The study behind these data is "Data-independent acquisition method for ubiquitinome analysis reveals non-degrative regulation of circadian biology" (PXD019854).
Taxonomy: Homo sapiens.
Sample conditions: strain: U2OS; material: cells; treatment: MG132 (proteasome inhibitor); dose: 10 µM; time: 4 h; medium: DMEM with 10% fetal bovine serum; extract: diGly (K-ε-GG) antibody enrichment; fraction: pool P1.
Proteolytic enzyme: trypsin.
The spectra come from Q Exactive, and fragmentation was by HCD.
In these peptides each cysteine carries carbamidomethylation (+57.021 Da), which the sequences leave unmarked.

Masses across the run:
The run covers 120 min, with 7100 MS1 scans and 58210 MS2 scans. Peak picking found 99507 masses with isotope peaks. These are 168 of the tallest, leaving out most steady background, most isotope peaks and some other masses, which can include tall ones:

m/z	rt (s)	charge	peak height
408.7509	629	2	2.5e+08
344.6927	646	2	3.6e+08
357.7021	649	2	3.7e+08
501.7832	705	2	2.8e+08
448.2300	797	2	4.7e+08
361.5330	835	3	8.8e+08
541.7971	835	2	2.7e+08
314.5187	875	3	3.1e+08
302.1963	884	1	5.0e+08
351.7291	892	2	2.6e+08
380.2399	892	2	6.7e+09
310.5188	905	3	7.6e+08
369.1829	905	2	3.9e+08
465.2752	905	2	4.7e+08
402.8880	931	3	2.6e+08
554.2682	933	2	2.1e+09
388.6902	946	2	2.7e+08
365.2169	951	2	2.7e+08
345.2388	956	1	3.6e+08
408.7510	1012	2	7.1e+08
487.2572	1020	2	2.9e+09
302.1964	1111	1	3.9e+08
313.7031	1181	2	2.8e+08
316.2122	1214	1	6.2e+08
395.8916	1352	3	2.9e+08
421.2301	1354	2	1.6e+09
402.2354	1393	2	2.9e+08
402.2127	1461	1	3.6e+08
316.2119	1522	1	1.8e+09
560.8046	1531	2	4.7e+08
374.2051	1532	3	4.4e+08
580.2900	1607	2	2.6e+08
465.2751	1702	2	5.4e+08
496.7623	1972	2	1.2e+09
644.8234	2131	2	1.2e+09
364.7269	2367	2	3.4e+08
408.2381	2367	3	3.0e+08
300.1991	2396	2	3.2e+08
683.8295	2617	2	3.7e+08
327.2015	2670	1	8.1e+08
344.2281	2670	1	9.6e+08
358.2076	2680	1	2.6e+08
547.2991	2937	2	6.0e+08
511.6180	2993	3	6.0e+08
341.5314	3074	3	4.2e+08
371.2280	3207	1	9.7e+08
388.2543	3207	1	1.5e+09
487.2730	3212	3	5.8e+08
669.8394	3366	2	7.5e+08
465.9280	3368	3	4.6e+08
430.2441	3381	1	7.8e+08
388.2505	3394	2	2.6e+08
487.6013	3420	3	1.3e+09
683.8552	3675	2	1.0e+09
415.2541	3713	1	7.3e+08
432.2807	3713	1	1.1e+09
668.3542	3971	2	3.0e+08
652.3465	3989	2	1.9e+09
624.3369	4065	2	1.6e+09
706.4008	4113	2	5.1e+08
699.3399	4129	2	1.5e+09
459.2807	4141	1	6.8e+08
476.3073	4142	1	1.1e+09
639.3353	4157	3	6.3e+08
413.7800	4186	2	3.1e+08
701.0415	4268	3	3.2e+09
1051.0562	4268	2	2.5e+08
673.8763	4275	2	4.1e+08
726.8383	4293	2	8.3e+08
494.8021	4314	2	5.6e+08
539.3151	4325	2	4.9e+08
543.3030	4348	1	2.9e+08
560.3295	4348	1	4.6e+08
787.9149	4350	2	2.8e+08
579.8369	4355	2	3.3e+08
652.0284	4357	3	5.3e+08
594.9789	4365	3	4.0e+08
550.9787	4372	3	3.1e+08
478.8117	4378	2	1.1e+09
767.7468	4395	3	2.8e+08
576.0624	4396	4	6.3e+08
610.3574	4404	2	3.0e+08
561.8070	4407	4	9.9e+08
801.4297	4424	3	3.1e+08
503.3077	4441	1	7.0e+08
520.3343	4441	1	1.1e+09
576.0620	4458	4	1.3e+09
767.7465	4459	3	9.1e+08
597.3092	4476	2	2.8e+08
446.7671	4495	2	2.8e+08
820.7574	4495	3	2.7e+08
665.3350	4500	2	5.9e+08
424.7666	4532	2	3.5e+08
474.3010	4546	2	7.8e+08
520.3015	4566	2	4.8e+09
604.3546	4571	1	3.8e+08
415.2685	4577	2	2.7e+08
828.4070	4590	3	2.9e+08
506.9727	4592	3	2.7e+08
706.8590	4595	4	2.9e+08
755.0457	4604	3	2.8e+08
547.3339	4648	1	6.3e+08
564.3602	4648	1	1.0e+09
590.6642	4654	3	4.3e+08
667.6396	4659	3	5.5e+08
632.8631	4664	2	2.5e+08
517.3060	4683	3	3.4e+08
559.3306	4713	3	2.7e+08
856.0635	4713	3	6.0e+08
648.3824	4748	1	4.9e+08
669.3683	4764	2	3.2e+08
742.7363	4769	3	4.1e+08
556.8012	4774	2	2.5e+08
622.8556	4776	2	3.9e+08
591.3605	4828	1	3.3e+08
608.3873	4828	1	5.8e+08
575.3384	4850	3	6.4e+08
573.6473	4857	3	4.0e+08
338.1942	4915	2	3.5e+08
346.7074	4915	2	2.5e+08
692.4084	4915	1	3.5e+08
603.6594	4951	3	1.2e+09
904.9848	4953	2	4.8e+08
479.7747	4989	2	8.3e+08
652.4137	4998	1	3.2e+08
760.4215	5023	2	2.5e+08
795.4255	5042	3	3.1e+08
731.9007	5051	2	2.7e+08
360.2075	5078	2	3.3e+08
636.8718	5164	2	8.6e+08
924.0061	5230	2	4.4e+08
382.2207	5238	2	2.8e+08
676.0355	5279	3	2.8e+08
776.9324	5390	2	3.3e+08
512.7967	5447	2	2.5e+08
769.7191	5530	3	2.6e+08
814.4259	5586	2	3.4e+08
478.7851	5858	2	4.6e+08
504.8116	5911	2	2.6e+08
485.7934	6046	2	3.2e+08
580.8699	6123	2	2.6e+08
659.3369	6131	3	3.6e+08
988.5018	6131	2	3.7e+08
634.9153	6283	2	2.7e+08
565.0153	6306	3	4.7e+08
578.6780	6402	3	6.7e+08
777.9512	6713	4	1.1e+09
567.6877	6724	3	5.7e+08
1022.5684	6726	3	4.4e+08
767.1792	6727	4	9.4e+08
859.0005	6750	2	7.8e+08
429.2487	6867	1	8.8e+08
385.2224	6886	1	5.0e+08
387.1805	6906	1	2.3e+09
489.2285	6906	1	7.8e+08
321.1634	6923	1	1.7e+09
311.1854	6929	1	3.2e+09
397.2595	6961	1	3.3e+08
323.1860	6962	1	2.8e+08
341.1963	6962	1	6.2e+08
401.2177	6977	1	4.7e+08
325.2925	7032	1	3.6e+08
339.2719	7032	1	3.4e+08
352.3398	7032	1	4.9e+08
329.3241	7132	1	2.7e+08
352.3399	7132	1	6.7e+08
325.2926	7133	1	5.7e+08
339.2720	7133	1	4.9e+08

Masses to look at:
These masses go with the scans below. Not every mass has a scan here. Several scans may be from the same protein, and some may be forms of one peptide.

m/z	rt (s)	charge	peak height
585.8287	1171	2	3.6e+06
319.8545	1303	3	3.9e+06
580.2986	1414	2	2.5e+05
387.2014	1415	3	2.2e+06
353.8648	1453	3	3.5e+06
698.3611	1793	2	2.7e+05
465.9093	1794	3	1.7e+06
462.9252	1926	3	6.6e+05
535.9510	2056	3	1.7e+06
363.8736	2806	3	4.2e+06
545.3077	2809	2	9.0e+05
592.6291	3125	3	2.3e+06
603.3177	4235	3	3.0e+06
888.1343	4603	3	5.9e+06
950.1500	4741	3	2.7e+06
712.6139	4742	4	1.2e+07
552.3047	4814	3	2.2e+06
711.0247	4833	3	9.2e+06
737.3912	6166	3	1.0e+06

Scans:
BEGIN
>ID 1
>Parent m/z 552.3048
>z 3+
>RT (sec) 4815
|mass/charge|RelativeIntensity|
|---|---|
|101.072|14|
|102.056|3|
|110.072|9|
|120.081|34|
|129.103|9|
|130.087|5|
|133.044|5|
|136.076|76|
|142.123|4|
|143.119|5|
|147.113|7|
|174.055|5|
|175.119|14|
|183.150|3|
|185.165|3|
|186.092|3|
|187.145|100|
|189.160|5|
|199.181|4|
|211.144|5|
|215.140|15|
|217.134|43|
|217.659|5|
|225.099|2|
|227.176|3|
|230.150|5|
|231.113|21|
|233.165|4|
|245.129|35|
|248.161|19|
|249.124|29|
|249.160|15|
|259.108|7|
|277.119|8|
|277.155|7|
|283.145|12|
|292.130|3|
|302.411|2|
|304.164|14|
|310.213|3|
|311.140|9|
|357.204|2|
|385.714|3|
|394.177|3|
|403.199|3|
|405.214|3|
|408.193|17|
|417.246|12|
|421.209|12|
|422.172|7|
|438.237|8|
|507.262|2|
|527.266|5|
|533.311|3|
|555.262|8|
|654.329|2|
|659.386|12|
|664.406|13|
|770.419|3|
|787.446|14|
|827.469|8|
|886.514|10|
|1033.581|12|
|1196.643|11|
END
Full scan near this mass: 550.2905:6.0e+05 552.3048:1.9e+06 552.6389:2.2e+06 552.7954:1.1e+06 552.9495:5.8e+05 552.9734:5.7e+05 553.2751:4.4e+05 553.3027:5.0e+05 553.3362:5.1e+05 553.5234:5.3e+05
Top hit: TLPFYFVQK(+114.04)IER
ID confidence: 99%
Labelled peaks: 187.145 a2 | 136.076 immonium Y | 217.134 PF-CO internal | 245.129 PF internal | 120.081 immonium F | 408.193 PFY internal | 215.140 b2 | 175.119 y1 | 101.072 immonium Q | 304.164 y2 | 787.446 y5 | 283.145 FY-CO internal | 1033.581 y7 | 417.246 y3 | 659.386 y4 | 1196.643 y8 | 886.514 y6 | 311.140 FY internal | 555.262 PFYF internal | 211.144 LP internal | 183.150 LP-CO internal | 385.714 y5-NH3++ | 770.419 y5-NH3 | 102.056 immonium E | 654.329 PFYFV internal

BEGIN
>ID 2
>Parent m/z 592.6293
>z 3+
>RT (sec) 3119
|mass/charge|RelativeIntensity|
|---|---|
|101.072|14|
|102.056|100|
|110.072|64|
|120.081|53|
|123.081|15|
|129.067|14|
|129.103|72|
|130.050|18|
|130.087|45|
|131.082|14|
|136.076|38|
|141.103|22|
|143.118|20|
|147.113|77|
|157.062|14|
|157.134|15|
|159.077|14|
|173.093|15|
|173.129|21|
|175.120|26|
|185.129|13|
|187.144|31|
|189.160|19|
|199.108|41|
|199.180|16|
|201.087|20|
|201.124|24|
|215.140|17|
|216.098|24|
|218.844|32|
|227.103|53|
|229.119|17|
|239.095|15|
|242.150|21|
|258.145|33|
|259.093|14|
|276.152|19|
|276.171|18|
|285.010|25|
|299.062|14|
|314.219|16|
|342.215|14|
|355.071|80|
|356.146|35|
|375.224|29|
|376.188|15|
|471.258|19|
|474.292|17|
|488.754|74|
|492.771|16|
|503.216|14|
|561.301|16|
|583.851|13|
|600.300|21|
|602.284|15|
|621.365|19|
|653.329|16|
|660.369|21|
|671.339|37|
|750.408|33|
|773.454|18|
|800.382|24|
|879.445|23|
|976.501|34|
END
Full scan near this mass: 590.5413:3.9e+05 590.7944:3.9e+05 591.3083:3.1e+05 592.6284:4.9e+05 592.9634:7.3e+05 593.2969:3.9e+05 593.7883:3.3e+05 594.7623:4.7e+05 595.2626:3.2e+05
Top hit: K(+114.04)VEEAEPEEFVVEK
ID confidence: 99%
Labelled peaks: 102.056 immonium E | 147.113 y1 | 488.754 y8++ | 129.103 y1-H2O | 120.081 immonium F | 130.087 y1-NH3 | 671.339 b5 | 356.146 EPE internal | 976.501 y8 | 258.145 y2-H2O | 750.408 y6 | 375.224 y3 | 800.382 b6 | 879.445 y7 | 600.300 b4 | 621.365 y5 | 471.258 b3 | 276.152 y2 | 474.292 y4 | 314.219 a2 | 653.329 b5-H2O | 376.188 EFV internal | 602.284 PEEFV internal | 342.215 b2 | 503.216 PEEF internal

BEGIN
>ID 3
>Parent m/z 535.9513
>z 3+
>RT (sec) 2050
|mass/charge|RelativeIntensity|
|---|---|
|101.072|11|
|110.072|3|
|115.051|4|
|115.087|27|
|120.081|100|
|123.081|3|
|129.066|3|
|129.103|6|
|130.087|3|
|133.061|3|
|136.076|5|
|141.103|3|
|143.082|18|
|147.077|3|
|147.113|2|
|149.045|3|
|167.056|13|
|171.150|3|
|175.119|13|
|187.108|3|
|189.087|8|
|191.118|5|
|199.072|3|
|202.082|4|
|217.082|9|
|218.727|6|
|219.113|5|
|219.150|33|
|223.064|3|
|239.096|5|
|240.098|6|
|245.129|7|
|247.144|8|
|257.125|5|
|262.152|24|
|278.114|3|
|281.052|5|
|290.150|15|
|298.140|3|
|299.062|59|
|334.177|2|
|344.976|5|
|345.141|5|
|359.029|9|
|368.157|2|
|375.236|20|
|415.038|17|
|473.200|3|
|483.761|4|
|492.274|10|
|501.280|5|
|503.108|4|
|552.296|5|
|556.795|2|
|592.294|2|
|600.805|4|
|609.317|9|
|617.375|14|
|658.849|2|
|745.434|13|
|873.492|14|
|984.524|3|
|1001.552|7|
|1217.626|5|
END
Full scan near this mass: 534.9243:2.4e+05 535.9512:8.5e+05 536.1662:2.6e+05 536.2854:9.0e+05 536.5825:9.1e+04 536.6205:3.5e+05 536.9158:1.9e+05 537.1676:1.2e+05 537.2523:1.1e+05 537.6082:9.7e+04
Top hit: AAFVSEQQQK(+114.04)LSR
ID confidence: 99%
Labelled peaks: 120.081 immonium F | 219.150 FV-CO internal | 115.087 a2 | 262.152 y2 | 375.236 y3 | 143.082 b2 | 290.150 b3 | 617.375 y4 | 873.492 y6 | 745.434 y5 | 175.119 y1 | 101.072 immonium Q | 492.274 y7-H2O++ | 217.082 SE internal | 609.317 y9++ | 189.087 SE-CO internal | 247.144 FV internal | 1001.552 y7 | 191.118 AF-CO internal | 345.141 SEQ internal | 257.125 QQ internal | 501.280 y7++ | 1217.626 y9 | 219.113 AF internal | 600.805 y9-NH3++ | 187.108 VS internal | 199.072 SE-H2O internal | 984.524 y7-NH3 | 473.200 SEQQ internal | 556.795 y8-H2O++ | 658.849 y10++ | 334.177 FVS internal

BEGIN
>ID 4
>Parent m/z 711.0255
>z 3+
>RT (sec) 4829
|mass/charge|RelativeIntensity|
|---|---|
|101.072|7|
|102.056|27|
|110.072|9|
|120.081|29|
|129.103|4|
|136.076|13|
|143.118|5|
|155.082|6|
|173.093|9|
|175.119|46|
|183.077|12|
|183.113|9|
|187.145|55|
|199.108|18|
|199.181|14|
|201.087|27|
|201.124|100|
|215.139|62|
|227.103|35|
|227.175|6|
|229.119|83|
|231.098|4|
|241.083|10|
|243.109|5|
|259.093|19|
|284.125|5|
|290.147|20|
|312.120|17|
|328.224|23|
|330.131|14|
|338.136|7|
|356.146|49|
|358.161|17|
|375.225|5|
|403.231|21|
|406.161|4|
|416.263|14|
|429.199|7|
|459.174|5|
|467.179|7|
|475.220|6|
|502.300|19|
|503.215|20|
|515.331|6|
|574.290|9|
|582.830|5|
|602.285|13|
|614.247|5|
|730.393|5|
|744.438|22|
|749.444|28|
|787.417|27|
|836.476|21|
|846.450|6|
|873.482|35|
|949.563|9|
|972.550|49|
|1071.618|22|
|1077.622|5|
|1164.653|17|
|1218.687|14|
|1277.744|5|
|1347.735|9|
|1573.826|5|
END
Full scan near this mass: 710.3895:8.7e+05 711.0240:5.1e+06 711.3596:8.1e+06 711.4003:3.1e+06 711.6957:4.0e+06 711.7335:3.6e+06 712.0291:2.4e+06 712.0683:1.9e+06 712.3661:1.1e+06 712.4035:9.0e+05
Top hit: VEEAEPEEFVVEK(+114.04)VLDR
ID confidence: 99%
Labelled peaks: 201.124 a2 | 229.119 b2 | 356.146 EPE internal | 972.550 y7 | 175.119 y1 | 227.103 EP internal | 873.482 y6 | 120.081 immonium F | 787.417 y12++ | 102.056 immonium E | 201.087 EA internal | 1071.618 y8 | 744.438 y5 | 403.231 y3 | 503.215 PEEF internal | 290.147 y2 | 502.300 y4 | 259.093 EE internal | 199.108 EP-CO internal | 312.120 EEA-H2O internal | 358.161 b3 | 1218.687 y9 | 330.131 EEA internal | 602.285 PEEFV internal | 183.077 EA-H2O internal | 241.083 EE-H2O internal | 1347.735 y10 | 173.093 EA-CO internal | 429.199 b4 | 338.136 EPE-H2O internal | 1573.826 y12 | 459.174 EEAE internal | 406.161 EEF internal | 231.098 EE-CO internal

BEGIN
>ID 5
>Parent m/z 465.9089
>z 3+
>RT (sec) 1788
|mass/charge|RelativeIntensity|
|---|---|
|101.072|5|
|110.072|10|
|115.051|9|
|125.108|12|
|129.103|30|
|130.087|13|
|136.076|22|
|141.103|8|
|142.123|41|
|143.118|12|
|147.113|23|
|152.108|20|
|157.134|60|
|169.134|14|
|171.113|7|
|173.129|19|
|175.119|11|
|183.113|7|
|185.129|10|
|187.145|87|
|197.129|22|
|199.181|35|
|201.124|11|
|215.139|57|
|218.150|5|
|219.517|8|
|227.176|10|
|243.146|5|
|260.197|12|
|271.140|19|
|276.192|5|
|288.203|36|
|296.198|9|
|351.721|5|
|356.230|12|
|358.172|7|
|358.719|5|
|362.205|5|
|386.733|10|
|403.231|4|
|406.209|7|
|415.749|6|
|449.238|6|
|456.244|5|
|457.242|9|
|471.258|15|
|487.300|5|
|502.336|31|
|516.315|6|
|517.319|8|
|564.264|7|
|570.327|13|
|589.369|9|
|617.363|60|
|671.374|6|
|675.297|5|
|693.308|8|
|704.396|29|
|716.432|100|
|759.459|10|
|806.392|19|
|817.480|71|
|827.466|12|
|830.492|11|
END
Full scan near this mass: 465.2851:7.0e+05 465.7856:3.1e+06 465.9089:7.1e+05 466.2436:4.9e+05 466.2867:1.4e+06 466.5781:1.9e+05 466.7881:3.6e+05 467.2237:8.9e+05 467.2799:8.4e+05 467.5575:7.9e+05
Top hit: AIYK(+114.04)LEDSSQK
ID confidence: 99%
Labelled peaks: 157.134 a2 | 129.103 y1-H2O | 147.113 y1 | 136.076 immonium Y | 806.392 y7 | 130.087 y1-NH3 | 185.129 b2 | 693.308 y6 | 564.264 y5 | 449.238 y4 | 362.205 y3 | 101.072 immonium Q | 675.297 y6-H2O

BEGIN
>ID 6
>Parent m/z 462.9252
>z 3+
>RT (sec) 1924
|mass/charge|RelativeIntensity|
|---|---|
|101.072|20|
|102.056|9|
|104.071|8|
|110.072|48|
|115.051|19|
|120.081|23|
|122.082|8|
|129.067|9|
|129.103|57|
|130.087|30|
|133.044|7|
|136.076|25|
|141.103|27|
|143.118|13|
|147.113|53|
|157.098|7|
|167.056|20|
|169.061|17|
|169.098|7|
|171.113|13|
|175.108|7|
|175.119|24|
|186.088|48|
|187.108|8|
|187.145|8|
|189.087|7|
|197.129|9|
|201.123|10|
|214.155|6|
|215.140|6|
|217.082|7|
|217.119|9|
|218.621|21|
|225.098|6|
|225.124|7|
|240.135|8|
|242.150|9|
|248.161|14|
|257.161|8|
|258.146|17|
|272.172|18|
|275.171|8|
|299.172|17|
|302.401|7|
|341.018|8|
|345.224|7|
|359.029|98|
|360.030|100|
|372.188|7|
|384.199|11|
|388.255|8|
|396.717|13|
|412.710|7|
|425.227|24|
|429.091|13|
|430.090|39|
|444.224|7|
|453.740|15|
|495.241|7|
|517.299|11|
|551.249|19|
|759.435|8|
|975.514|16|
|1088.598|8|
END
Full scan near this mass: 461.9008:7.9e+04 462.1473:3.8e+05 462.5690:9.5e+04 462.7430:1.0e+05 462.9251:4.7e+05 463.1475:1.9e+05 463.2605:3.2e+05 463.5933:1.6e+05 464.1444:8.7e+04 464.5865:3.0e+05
Top hit: IGQLSEK(+114.04)EIQK
ID confidence: 99%
Labelled peaks: 129.103 y1-H2O | 147.113 y1 | 130.087 y1-NH3 | 101.072 immonium Q | 299.172 b3 | 258.146 y2-NH3 | 975.514 y7 | 143.118 a2 | 171.113 b2 | 517.299 y4 | 102.056 immonium E | 1088.598 y8 | 257.161 y2-H2O | 759.435 y5 | 388.255 y3 | 275.171 y2

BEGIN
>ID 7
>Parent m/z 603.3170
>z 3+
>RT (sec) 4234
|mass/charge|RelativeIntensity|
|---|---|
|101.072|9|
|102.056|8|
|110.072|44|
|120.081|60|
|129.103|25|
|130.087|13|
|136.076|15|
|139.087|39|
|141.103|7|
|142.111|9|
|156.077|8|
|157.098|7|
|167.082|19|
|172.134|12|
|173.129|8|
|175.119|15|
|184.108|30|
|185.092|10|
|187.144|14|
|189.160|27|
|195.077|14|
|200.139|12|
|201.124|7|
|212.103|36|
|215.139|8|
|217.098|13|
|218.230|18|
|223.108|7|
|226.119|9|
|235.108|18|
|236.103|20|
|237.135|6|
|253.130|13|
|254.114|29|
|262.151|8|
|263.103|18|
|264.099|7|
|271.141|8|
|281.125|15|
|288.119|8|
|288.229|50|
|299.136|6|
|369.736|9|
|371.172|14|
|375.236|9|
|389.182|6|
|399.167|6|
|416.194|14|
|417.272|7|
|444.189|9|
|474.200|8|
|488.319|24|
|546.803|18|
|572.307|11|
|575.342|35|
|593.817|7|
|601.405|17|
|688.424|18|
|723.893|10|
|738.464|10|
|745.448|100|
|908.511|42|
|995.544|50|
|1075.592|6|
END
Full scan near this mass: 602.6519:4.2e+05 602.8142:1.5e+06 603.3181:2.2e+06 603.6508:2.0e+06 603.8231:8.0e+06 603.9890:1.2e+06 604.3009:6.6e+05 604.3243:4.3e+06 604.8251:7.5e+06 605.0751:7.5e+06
Top hit: FDVK(+114.04)ESSYHLLISR
ID confidence: 99%
Labelled peaks: 120.081 immonium F | 110.072 immonium H | 488.319 y4 | 235.108 a2 | 263.103 b2 | 601.405 y5 | 136.076 immonium Y | 175.119 y1 | 738.464 y6 | 723.893 y11++ | 375.236 y3 | 369.736 y6++ | 102.056 immonium E | 262.151 y2 | 593.817 y10-H2O++ | 1075.592 y9

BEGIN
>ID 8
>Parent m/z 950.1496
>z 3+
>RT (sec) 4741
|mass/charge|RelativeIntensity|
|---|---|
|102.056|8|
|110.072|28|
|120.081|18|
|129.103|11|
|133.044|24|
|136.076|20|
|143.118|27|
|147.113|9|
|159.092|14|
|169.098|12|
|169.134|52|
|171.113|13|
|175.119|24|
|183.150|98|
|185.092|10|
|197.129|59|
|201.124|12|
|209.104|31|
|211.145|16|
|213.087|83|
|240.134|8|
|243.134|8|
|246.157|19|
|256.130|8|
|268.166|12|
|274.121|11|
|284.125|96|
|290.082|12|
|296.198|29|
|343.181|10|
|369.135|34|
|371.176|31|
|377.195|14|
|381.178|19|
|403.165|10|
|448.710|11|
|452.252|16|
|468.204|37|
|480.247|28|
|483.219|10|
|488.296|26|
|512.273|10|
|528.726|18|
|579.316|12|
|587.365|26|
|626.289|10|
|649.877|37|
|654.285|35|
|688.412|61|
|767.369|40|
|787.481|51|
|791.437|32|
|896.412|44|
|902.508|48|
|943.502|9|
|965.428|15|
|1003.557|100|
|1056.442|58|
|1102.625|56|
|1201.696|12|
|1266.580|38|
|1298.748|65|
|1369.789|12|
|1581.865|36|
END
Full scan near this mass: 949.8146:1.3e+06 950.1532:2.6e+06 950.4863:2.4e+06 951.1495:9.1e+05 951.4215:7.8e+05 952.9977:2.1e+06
Top hit: AHCVWLECPIPDAPVVTN(+0.98)VTVK(+114.04)AR as its M+1 isotope
ID confidence: 90%
Labelled peaks: 1003.557 y8 | 183.150 PI-CO internal | 284.125 PDA internal | 213.087 PD internal | 1298.748 y11 | 688.412 y5 | 197.129 PV internal | 1056.442 b8 | 1102.625 y9 | 169.134 PV-CO internal | 787.481 y6 | 902.508 y7 | 896.412 b7 | 767.369 b6 | 1266.580 b10 | 649.877 y11++ | 468.204 b4 | 1581.865 y14 | 654.285 b5 | 369.135 b3 | 791.437 y14++ | 371.176 CPI internal | 209.104 b2 | 296.198 PVV internal | 480.247 PDAPV internal | 110.072 immonium H | 488.296 y3 | 587.365 y4 | 133.044 immonium C(cam) | 175.119 y1 | 381.178 PDAP internal | 246.157 y2 | 528.726 b8++ | 211.145 PI internal | 159.092 immonium W | 1201.696 y10 | 1369.789 y12 | 579.316 PDAPVV internal | 268.166 APV internal | 201.124 VT internal | 169.098 AP internal | 290.082 EC internal | 448.710 b7++ | 403.165 LEC internal | 185.092 PD-CO internal | 626.289 a5 | 512.273 PVVTN(+0.98) internal | 243.134 LE internal | 102.056 immonium E

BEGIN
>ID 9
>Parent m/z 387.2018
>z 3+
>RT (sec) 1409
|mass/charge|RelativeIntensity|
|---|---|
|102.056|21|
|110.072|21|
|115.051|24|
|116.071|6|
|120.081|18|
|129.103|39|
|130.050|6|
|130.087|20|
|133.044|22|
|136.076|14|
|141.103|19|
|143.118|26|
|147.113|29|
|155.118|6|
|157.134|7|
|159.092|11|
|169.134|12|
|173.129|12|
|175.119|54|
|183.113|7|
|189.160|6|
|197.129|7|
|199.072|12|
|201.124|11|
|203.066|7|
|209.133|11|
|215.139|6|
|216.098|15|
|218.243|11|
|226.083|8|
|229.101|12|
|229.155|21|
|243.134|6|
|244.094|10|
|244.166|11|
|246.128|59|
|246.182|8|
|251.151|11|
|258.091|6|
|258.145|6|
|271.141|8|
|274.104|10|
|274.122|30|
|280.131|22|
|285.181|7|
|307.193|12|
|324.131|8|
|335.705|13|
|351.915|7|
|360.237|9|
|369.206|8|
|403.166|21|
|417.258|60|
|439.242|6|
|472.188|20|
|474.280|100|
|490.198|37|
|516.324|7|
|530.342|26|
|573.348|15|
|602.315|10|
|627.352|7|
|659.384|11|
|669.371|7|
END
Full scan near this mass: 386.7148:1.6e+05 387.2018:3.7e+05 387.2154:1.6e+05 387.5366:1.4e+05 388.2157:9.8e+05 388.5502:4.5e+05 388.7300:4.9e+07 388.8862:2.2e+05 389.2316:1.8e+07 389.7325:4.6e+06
Top hit: CLESPVGK(+114.04)R
ID confidence: 99%
Labelled peaks: 474.280 y3 | 417.258 y2 | 246.128 a2 | 175.119 y1 | 490.198 b4 | 274.122 b2 | 133.044 a1 | 102.056 immonium E | 403.166 b3 | 472.188 b4-H2O | 573.348 y4 | 335.705 y5++ | 169.134 PV-CO internal | 209.133 y2++ | 197.129 PV internal | 243.134 LE internal | 215.139 LE-CO internal

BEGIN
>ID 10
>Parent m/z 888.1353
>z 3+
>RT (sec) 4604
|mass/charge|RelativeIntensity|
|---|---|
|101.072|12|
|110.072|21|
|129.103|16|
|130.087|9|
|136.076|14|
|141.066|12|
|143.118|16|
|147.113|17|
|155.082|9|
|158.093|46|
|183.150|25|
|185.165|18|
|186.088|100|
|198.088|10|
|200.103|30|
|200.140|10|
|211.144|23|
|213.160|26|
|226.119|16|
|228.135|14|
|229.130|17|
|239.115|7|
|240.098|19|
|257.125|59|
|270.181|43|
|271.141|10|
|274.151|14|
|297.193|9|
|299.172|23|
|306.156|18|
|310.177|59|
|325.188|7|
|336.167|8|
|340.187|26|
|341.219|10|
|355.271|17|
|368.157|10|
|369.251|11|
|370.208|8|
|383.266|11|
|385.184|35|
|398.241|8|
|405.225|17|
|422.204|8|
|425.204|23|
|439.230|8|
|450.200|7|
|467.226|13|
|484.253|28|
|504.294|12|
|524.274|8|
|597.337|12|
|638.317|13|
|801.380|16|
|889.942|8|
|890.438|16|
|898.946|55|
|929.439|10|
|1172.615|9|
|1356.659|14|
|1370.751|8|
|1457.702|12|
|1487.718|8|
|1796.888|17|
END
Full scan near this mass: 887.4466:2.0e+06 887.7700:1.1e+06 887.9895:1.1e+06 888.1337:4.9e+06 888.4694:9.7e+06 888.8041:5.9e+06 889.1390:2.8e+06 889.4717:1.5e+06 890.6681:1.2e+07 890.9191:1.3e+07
Top hit: NAAQVLVGIPLETGQK(+114.04)QYNVDYK
ID confidence: 99%
Labelled peaks: 186.088 b2 | 310.177 y2 | 257.125 b3 | 898.946 y14++ | 158.093 a2 | 270.181 LVG internal | 385.184 b4 | 200.103 AQ internal | 484.253 b5 | 213.160 VL internal | 340.187 PLE internal | 183.150 IP-CO internal | 425.204 y3 | 211.144 IP internal | 299.172 AQV internal | 240.098 b3-NH3 | 185.165 VL-CO internal | 229.130 a3 | 147.113 y1 | 1796.888 y14 | 890.438 y14-NH3++ | 801.380 y6 | 129.103 y1-H2O | 228.135 QV internal | 1356.659 y10 | 136.076 immonium Y | 638.317 y5 | 467.226 b5-NH3 | 1457.702 y11 | 101.072 immonium Q | 597.337 b6 | 369.251 VLVG internal | 383.266 LVGI internal | 341.219 QVL internal | 929.439 y7 | 271.141 AAQ internal | 200.140 QV-CO internal | 368.157 b4-NH3 | 130.087 y1-NH3 | 524.274 y4 | 370.208 AAQV internal | 889.942 y14-H2O++ | 239.115 b3-H2O

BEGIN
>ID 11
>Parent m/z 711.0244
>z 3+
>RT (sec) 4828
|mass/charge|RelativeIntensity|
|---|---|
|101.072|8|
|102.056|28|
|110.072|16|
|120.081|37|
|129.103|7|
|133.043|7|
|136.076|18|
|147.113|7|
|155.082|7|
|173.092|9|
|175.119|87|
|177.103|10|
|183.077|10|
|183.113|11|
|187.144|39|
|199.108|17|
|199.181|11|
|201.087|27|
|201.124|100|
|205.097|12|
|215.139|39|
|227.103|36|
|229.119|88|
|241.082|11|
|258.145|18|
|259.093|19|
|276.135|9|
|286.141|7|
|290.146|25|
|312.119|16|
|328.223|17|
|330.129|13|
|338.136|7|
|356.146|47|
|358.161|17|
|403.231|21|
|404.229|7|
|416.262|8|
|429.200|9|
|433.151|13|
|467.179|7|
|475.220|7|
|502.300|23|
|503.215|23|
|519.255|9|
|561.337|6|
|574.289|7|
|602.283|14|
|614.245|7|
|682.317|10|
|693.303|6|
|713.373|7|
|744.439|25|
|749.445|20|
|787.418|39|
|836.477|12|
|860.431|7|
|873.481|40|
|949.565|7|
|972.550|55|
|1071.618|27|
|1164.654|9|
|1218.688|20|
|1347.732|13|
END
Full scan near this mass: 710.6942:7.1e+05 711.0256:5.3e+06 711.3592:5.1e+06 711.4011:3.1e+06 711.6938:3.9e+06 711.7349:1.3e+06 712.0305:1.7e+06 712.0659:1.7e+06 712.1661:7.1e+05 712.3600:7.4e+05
Same precursor as scan 4 and at about the same time. Recurring here: scan 4's y4, y5, y6, y7, y8, y9, y10 and y12++.
Top hit: VEEAEPEEFVVEK(+114.04)VLDR
ID confidence: 99%
Labelled peaks: 201.124 a2 | 229.119 b2 | 175.119 y1 | 972.550 y7 | 356.146 EPE internal | 873.481 y6 | 787.418 y12++ | 120.081 immonium F | 227.103 EP internal | 102.056 immonium E | 201.087 EA internal | 1071.618 y8 | 290.146 y2 | 744.439 y5 | 502.300 y4 | 503.215 PEEF internal | 403.231 y3 | 1218.688 y9 | 259.093 EE internal | 199.108 EP-CO internal | 358.161 b3 | 312.119 EEA-H2O internal | 602.283 PEEFV internal | 1347.732 y10 | 330.129 EEA internal | 241.082 EE-H2O internal | 183.077 EA-H2O internal | 173.092 EA-CO internal | 429.200 b4 | 338.136 EPE-H2O internal

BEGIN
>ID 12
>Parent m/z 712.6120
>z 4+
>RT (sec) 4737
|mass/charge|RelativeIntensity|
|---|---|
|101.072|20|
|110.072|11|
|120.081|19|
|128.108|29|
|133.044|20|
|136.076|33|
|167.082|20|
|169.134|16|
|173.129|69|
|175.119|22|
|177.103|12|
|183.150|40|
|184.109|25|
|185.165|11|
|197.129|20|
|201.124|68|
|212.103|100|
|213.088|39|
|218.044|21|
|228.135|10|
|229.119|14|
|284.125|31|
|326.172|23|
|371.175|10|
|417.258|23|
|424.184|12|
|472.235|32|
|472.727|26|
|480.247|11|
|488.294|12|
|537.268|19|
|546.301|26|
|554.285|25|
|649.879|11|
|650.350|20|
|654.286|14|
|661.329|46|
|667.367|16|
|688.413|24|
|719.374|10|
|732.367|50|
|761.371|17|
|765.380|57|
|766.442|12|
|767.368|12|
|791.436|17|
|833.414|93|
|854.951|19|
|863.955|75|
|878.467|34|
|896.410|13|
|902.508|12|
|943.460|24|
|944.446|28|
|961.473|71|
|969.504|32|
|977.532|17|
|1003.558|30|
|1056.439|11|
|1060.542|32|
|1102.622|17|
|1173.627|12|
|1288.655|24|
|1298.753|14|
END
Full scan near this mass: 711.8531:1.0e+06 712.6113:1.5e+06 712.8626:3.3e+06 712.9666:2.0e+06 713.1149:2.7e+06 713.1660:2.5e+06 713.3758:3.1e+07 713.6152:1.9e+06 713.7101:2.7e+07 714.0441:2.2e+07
Top hit: AHCVWLECPIPDAPVVTN(+0.98)VTVK(+114.04)AR
ID confidence: 65%
Labelled peaks: 1003.558 y8 | 688.413 y5 | 175.119 y1 | 133.044 immonium C(cam) | 1102.622 y9 | 791.436 y14++ | 1298.753 y11 | 654.286 b5 | 896.410 b7 | 767.368 b6 | 902.508 y7 | 488.294 y3 | 649.879 y11++ | 1056.439 b8 | 110.072 immonium H

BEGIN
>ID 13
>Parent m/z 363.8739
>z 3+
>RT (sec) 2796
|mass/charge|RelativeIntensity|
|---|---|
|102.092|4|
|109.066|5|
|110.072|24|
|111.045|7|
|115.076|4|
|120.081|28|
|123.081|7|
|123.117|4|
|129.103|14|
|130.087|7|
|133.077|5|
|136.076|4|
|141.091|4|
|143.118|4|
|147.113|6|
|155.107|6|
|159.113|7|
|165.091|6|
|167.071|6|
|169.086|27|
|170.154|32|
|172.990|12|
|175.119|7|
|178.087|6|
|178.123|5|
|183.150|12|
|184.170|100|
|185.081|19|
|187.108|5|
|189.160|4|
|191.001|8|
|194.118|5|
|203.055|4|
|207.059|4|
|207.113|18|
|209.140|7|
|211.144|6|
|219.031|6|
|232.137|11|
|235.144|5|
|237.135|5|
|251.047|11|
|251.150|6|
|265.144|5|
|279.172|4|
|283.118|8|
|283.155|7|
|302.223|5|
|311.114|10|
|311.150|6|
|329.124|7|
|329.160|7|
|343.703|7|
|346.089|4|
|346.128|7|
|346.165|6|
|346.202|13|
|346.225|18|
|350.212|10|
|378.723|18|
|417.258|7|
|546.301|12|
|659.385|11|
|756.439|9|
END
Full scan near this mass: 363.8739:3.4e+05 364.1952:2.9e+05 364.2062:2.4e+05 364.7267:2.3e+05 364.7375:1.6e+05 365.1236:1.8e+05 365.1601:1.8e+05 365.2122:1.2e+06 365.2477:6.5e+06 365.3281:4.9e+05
Top hit: VSFPLEK(+114.04)R
ID confidence: 99%
Labelled peaks: 120.081 immonium F | 378.723 y5++ | 546.301 y3 | 659.385 y4 | 756.439 y5 | 417.258 y2 | 175.119 y1 | 159.113 a2 | 265.144 y3-NH3++ | 187.108 b2

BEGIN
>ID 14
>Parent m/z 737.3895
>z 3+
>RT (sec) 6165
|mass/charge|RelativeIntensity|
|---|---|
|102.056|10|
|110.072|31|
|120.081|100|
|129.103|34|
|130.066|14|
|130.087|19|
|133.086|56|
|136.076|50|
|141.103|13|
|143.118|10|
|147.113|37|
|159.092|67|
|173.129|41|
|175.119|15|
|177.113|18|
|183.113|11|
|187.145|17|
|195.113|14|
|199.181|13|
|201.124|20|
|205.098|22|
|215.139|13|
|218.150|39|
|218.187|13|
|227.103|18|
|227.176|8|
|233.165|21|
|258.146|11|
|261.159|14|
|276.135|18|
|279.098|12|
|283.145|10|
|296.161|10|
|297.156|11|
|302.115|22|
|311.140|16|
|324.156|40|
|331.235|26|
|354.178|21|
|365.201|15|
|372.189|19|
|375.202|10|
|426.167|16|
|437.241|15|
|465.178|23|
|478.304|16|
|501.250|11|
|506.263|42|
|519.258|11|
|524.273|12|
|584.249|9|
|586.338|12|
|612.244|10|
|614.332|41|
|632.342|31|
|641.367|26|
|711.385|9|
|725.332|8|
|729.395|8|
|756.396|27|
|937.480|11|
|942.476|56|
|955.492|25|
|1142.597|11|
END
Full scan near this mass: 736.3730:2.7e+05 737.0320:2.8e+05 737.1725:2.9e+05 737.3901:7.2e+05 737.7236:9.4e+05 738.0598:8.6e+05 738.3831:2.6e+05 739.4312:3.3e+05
Top hit: EK(+114.04)FIPPELSIWDYFIAK
ID confidence: 99%
Labelled peaks: 120.081 immonium F | 159.092 immonium W | 942.476 y7 | 136.076 immonium Y | 614.332 b4-H2O | 324.156 PPE internal | 218.150 y2 | 147.113 y1 | 129.103 y1-H2O | 632.342 b4 | 756.396 y6 | 331.235 y3 | 641.367 y5 | 955.492 b7 | 465.178 WDY internal | 302.115 WD internal | 233.165 FI-CO internal | 354.178 b2-H2O | 201.124 y2-NH3 | 130.087 y1-NH3 | 372.189 b2 | 227.103 PE internal | 311.140 YF internal | 426.167 DYF internal | 478.304 y4 | 365.201 b5++ | 437.241 IPPE internal | 195.113 PP internal | 261.159 FI internal | 279.098 DY internal | 524.273 PPELS internal | 937.480 b7-H2O | 501.250 b3-H2O | 1142.597 y9 | 519.258 b3 | 283.145 YF-CO internal | 102.056 a1 | 612.244 WDYF internal | 711.385 b5-H2O | 729.395 b5

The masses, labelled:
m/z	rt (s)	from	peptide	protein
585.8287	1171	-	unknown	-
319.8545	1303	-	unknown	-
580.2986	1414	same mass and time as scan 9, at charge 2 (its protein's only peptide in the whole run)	CLESPVGK(+114.04)R	CSNK1A1 (rests on one peptide)
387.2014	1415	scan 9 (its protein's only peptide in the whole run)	CLESPVGK(+114.04)R	CSNK1A1 (rests on one peptide)
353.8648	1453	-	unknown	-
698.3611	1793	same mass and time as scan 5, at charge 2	AIYK(+114.04)LEDSSQK	BLTP3A
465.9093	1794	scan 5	AIYK(+114.04)LEDSSQK	BLTP3A
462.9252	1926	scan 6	IGQLSEK(+114.04)EIQK	NEXN
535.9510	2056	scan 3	AAFVSEQQQK(+114.04)LSR	ITGA3
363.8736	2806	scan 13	VSFPLEK(+114.04)R	BLTP3A
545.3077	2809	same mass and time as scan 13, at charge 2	VSFPLEK(+114.04)R	BLTP3A
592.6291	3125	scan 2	K(+114.04)VEEAEPEEFVVEK	CBX3
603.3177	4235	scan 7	FDVK(+114.04)ESSYHLLISR	BLTP3A
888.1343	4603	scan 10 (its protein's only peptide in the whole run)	NAAQVLVGIPLETGQK(+114.04)QYNVDYK	COPS4 (rests on one peptide)
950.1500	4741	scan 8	AHCVWLECPIPDAPVVTN(+0.98)VTVK(+114.04)AR as its M+1 isotope	ITGA3
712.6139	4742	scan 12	AHCVWLECPIPDAPVVTN(+0.98)VTVK(+114.04)AR (uncertain)	ITGA3, if the peptide is right
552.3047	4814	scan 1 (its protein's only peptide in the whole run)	TLPFYFVQK(+114.04)IER	PARP12 (rests on one peptide)
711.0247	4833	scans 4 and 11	VEEAEPEEFVVEK(+114.04)VLDR	CBX3
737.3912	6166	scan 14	EK(+114.04)FIPPELSIWDYFIAK	DMXL1

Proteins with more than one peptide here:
- Scans 2, 4 and 11: 2 peptides of Chromobox protein homolog 3 (CBX3, Q13185). These scans cover residues 21-38 of its 183 residues.
- Scans 3 and 8: 2 peptides of Integrin alpha-3 (ITGA3, P26006). These scans cover residues 629-641 and 909-932 of its 1051 residues. Scan 12 may belong here too.
- Scans 5, 7 and 13: 3 peptides of Bridge-like lipid transfer protein family member 3A (BLTP3A, Q6BDS2). These scans cover residues 317-330, 565-575 and 590-597 of its 1440 residues.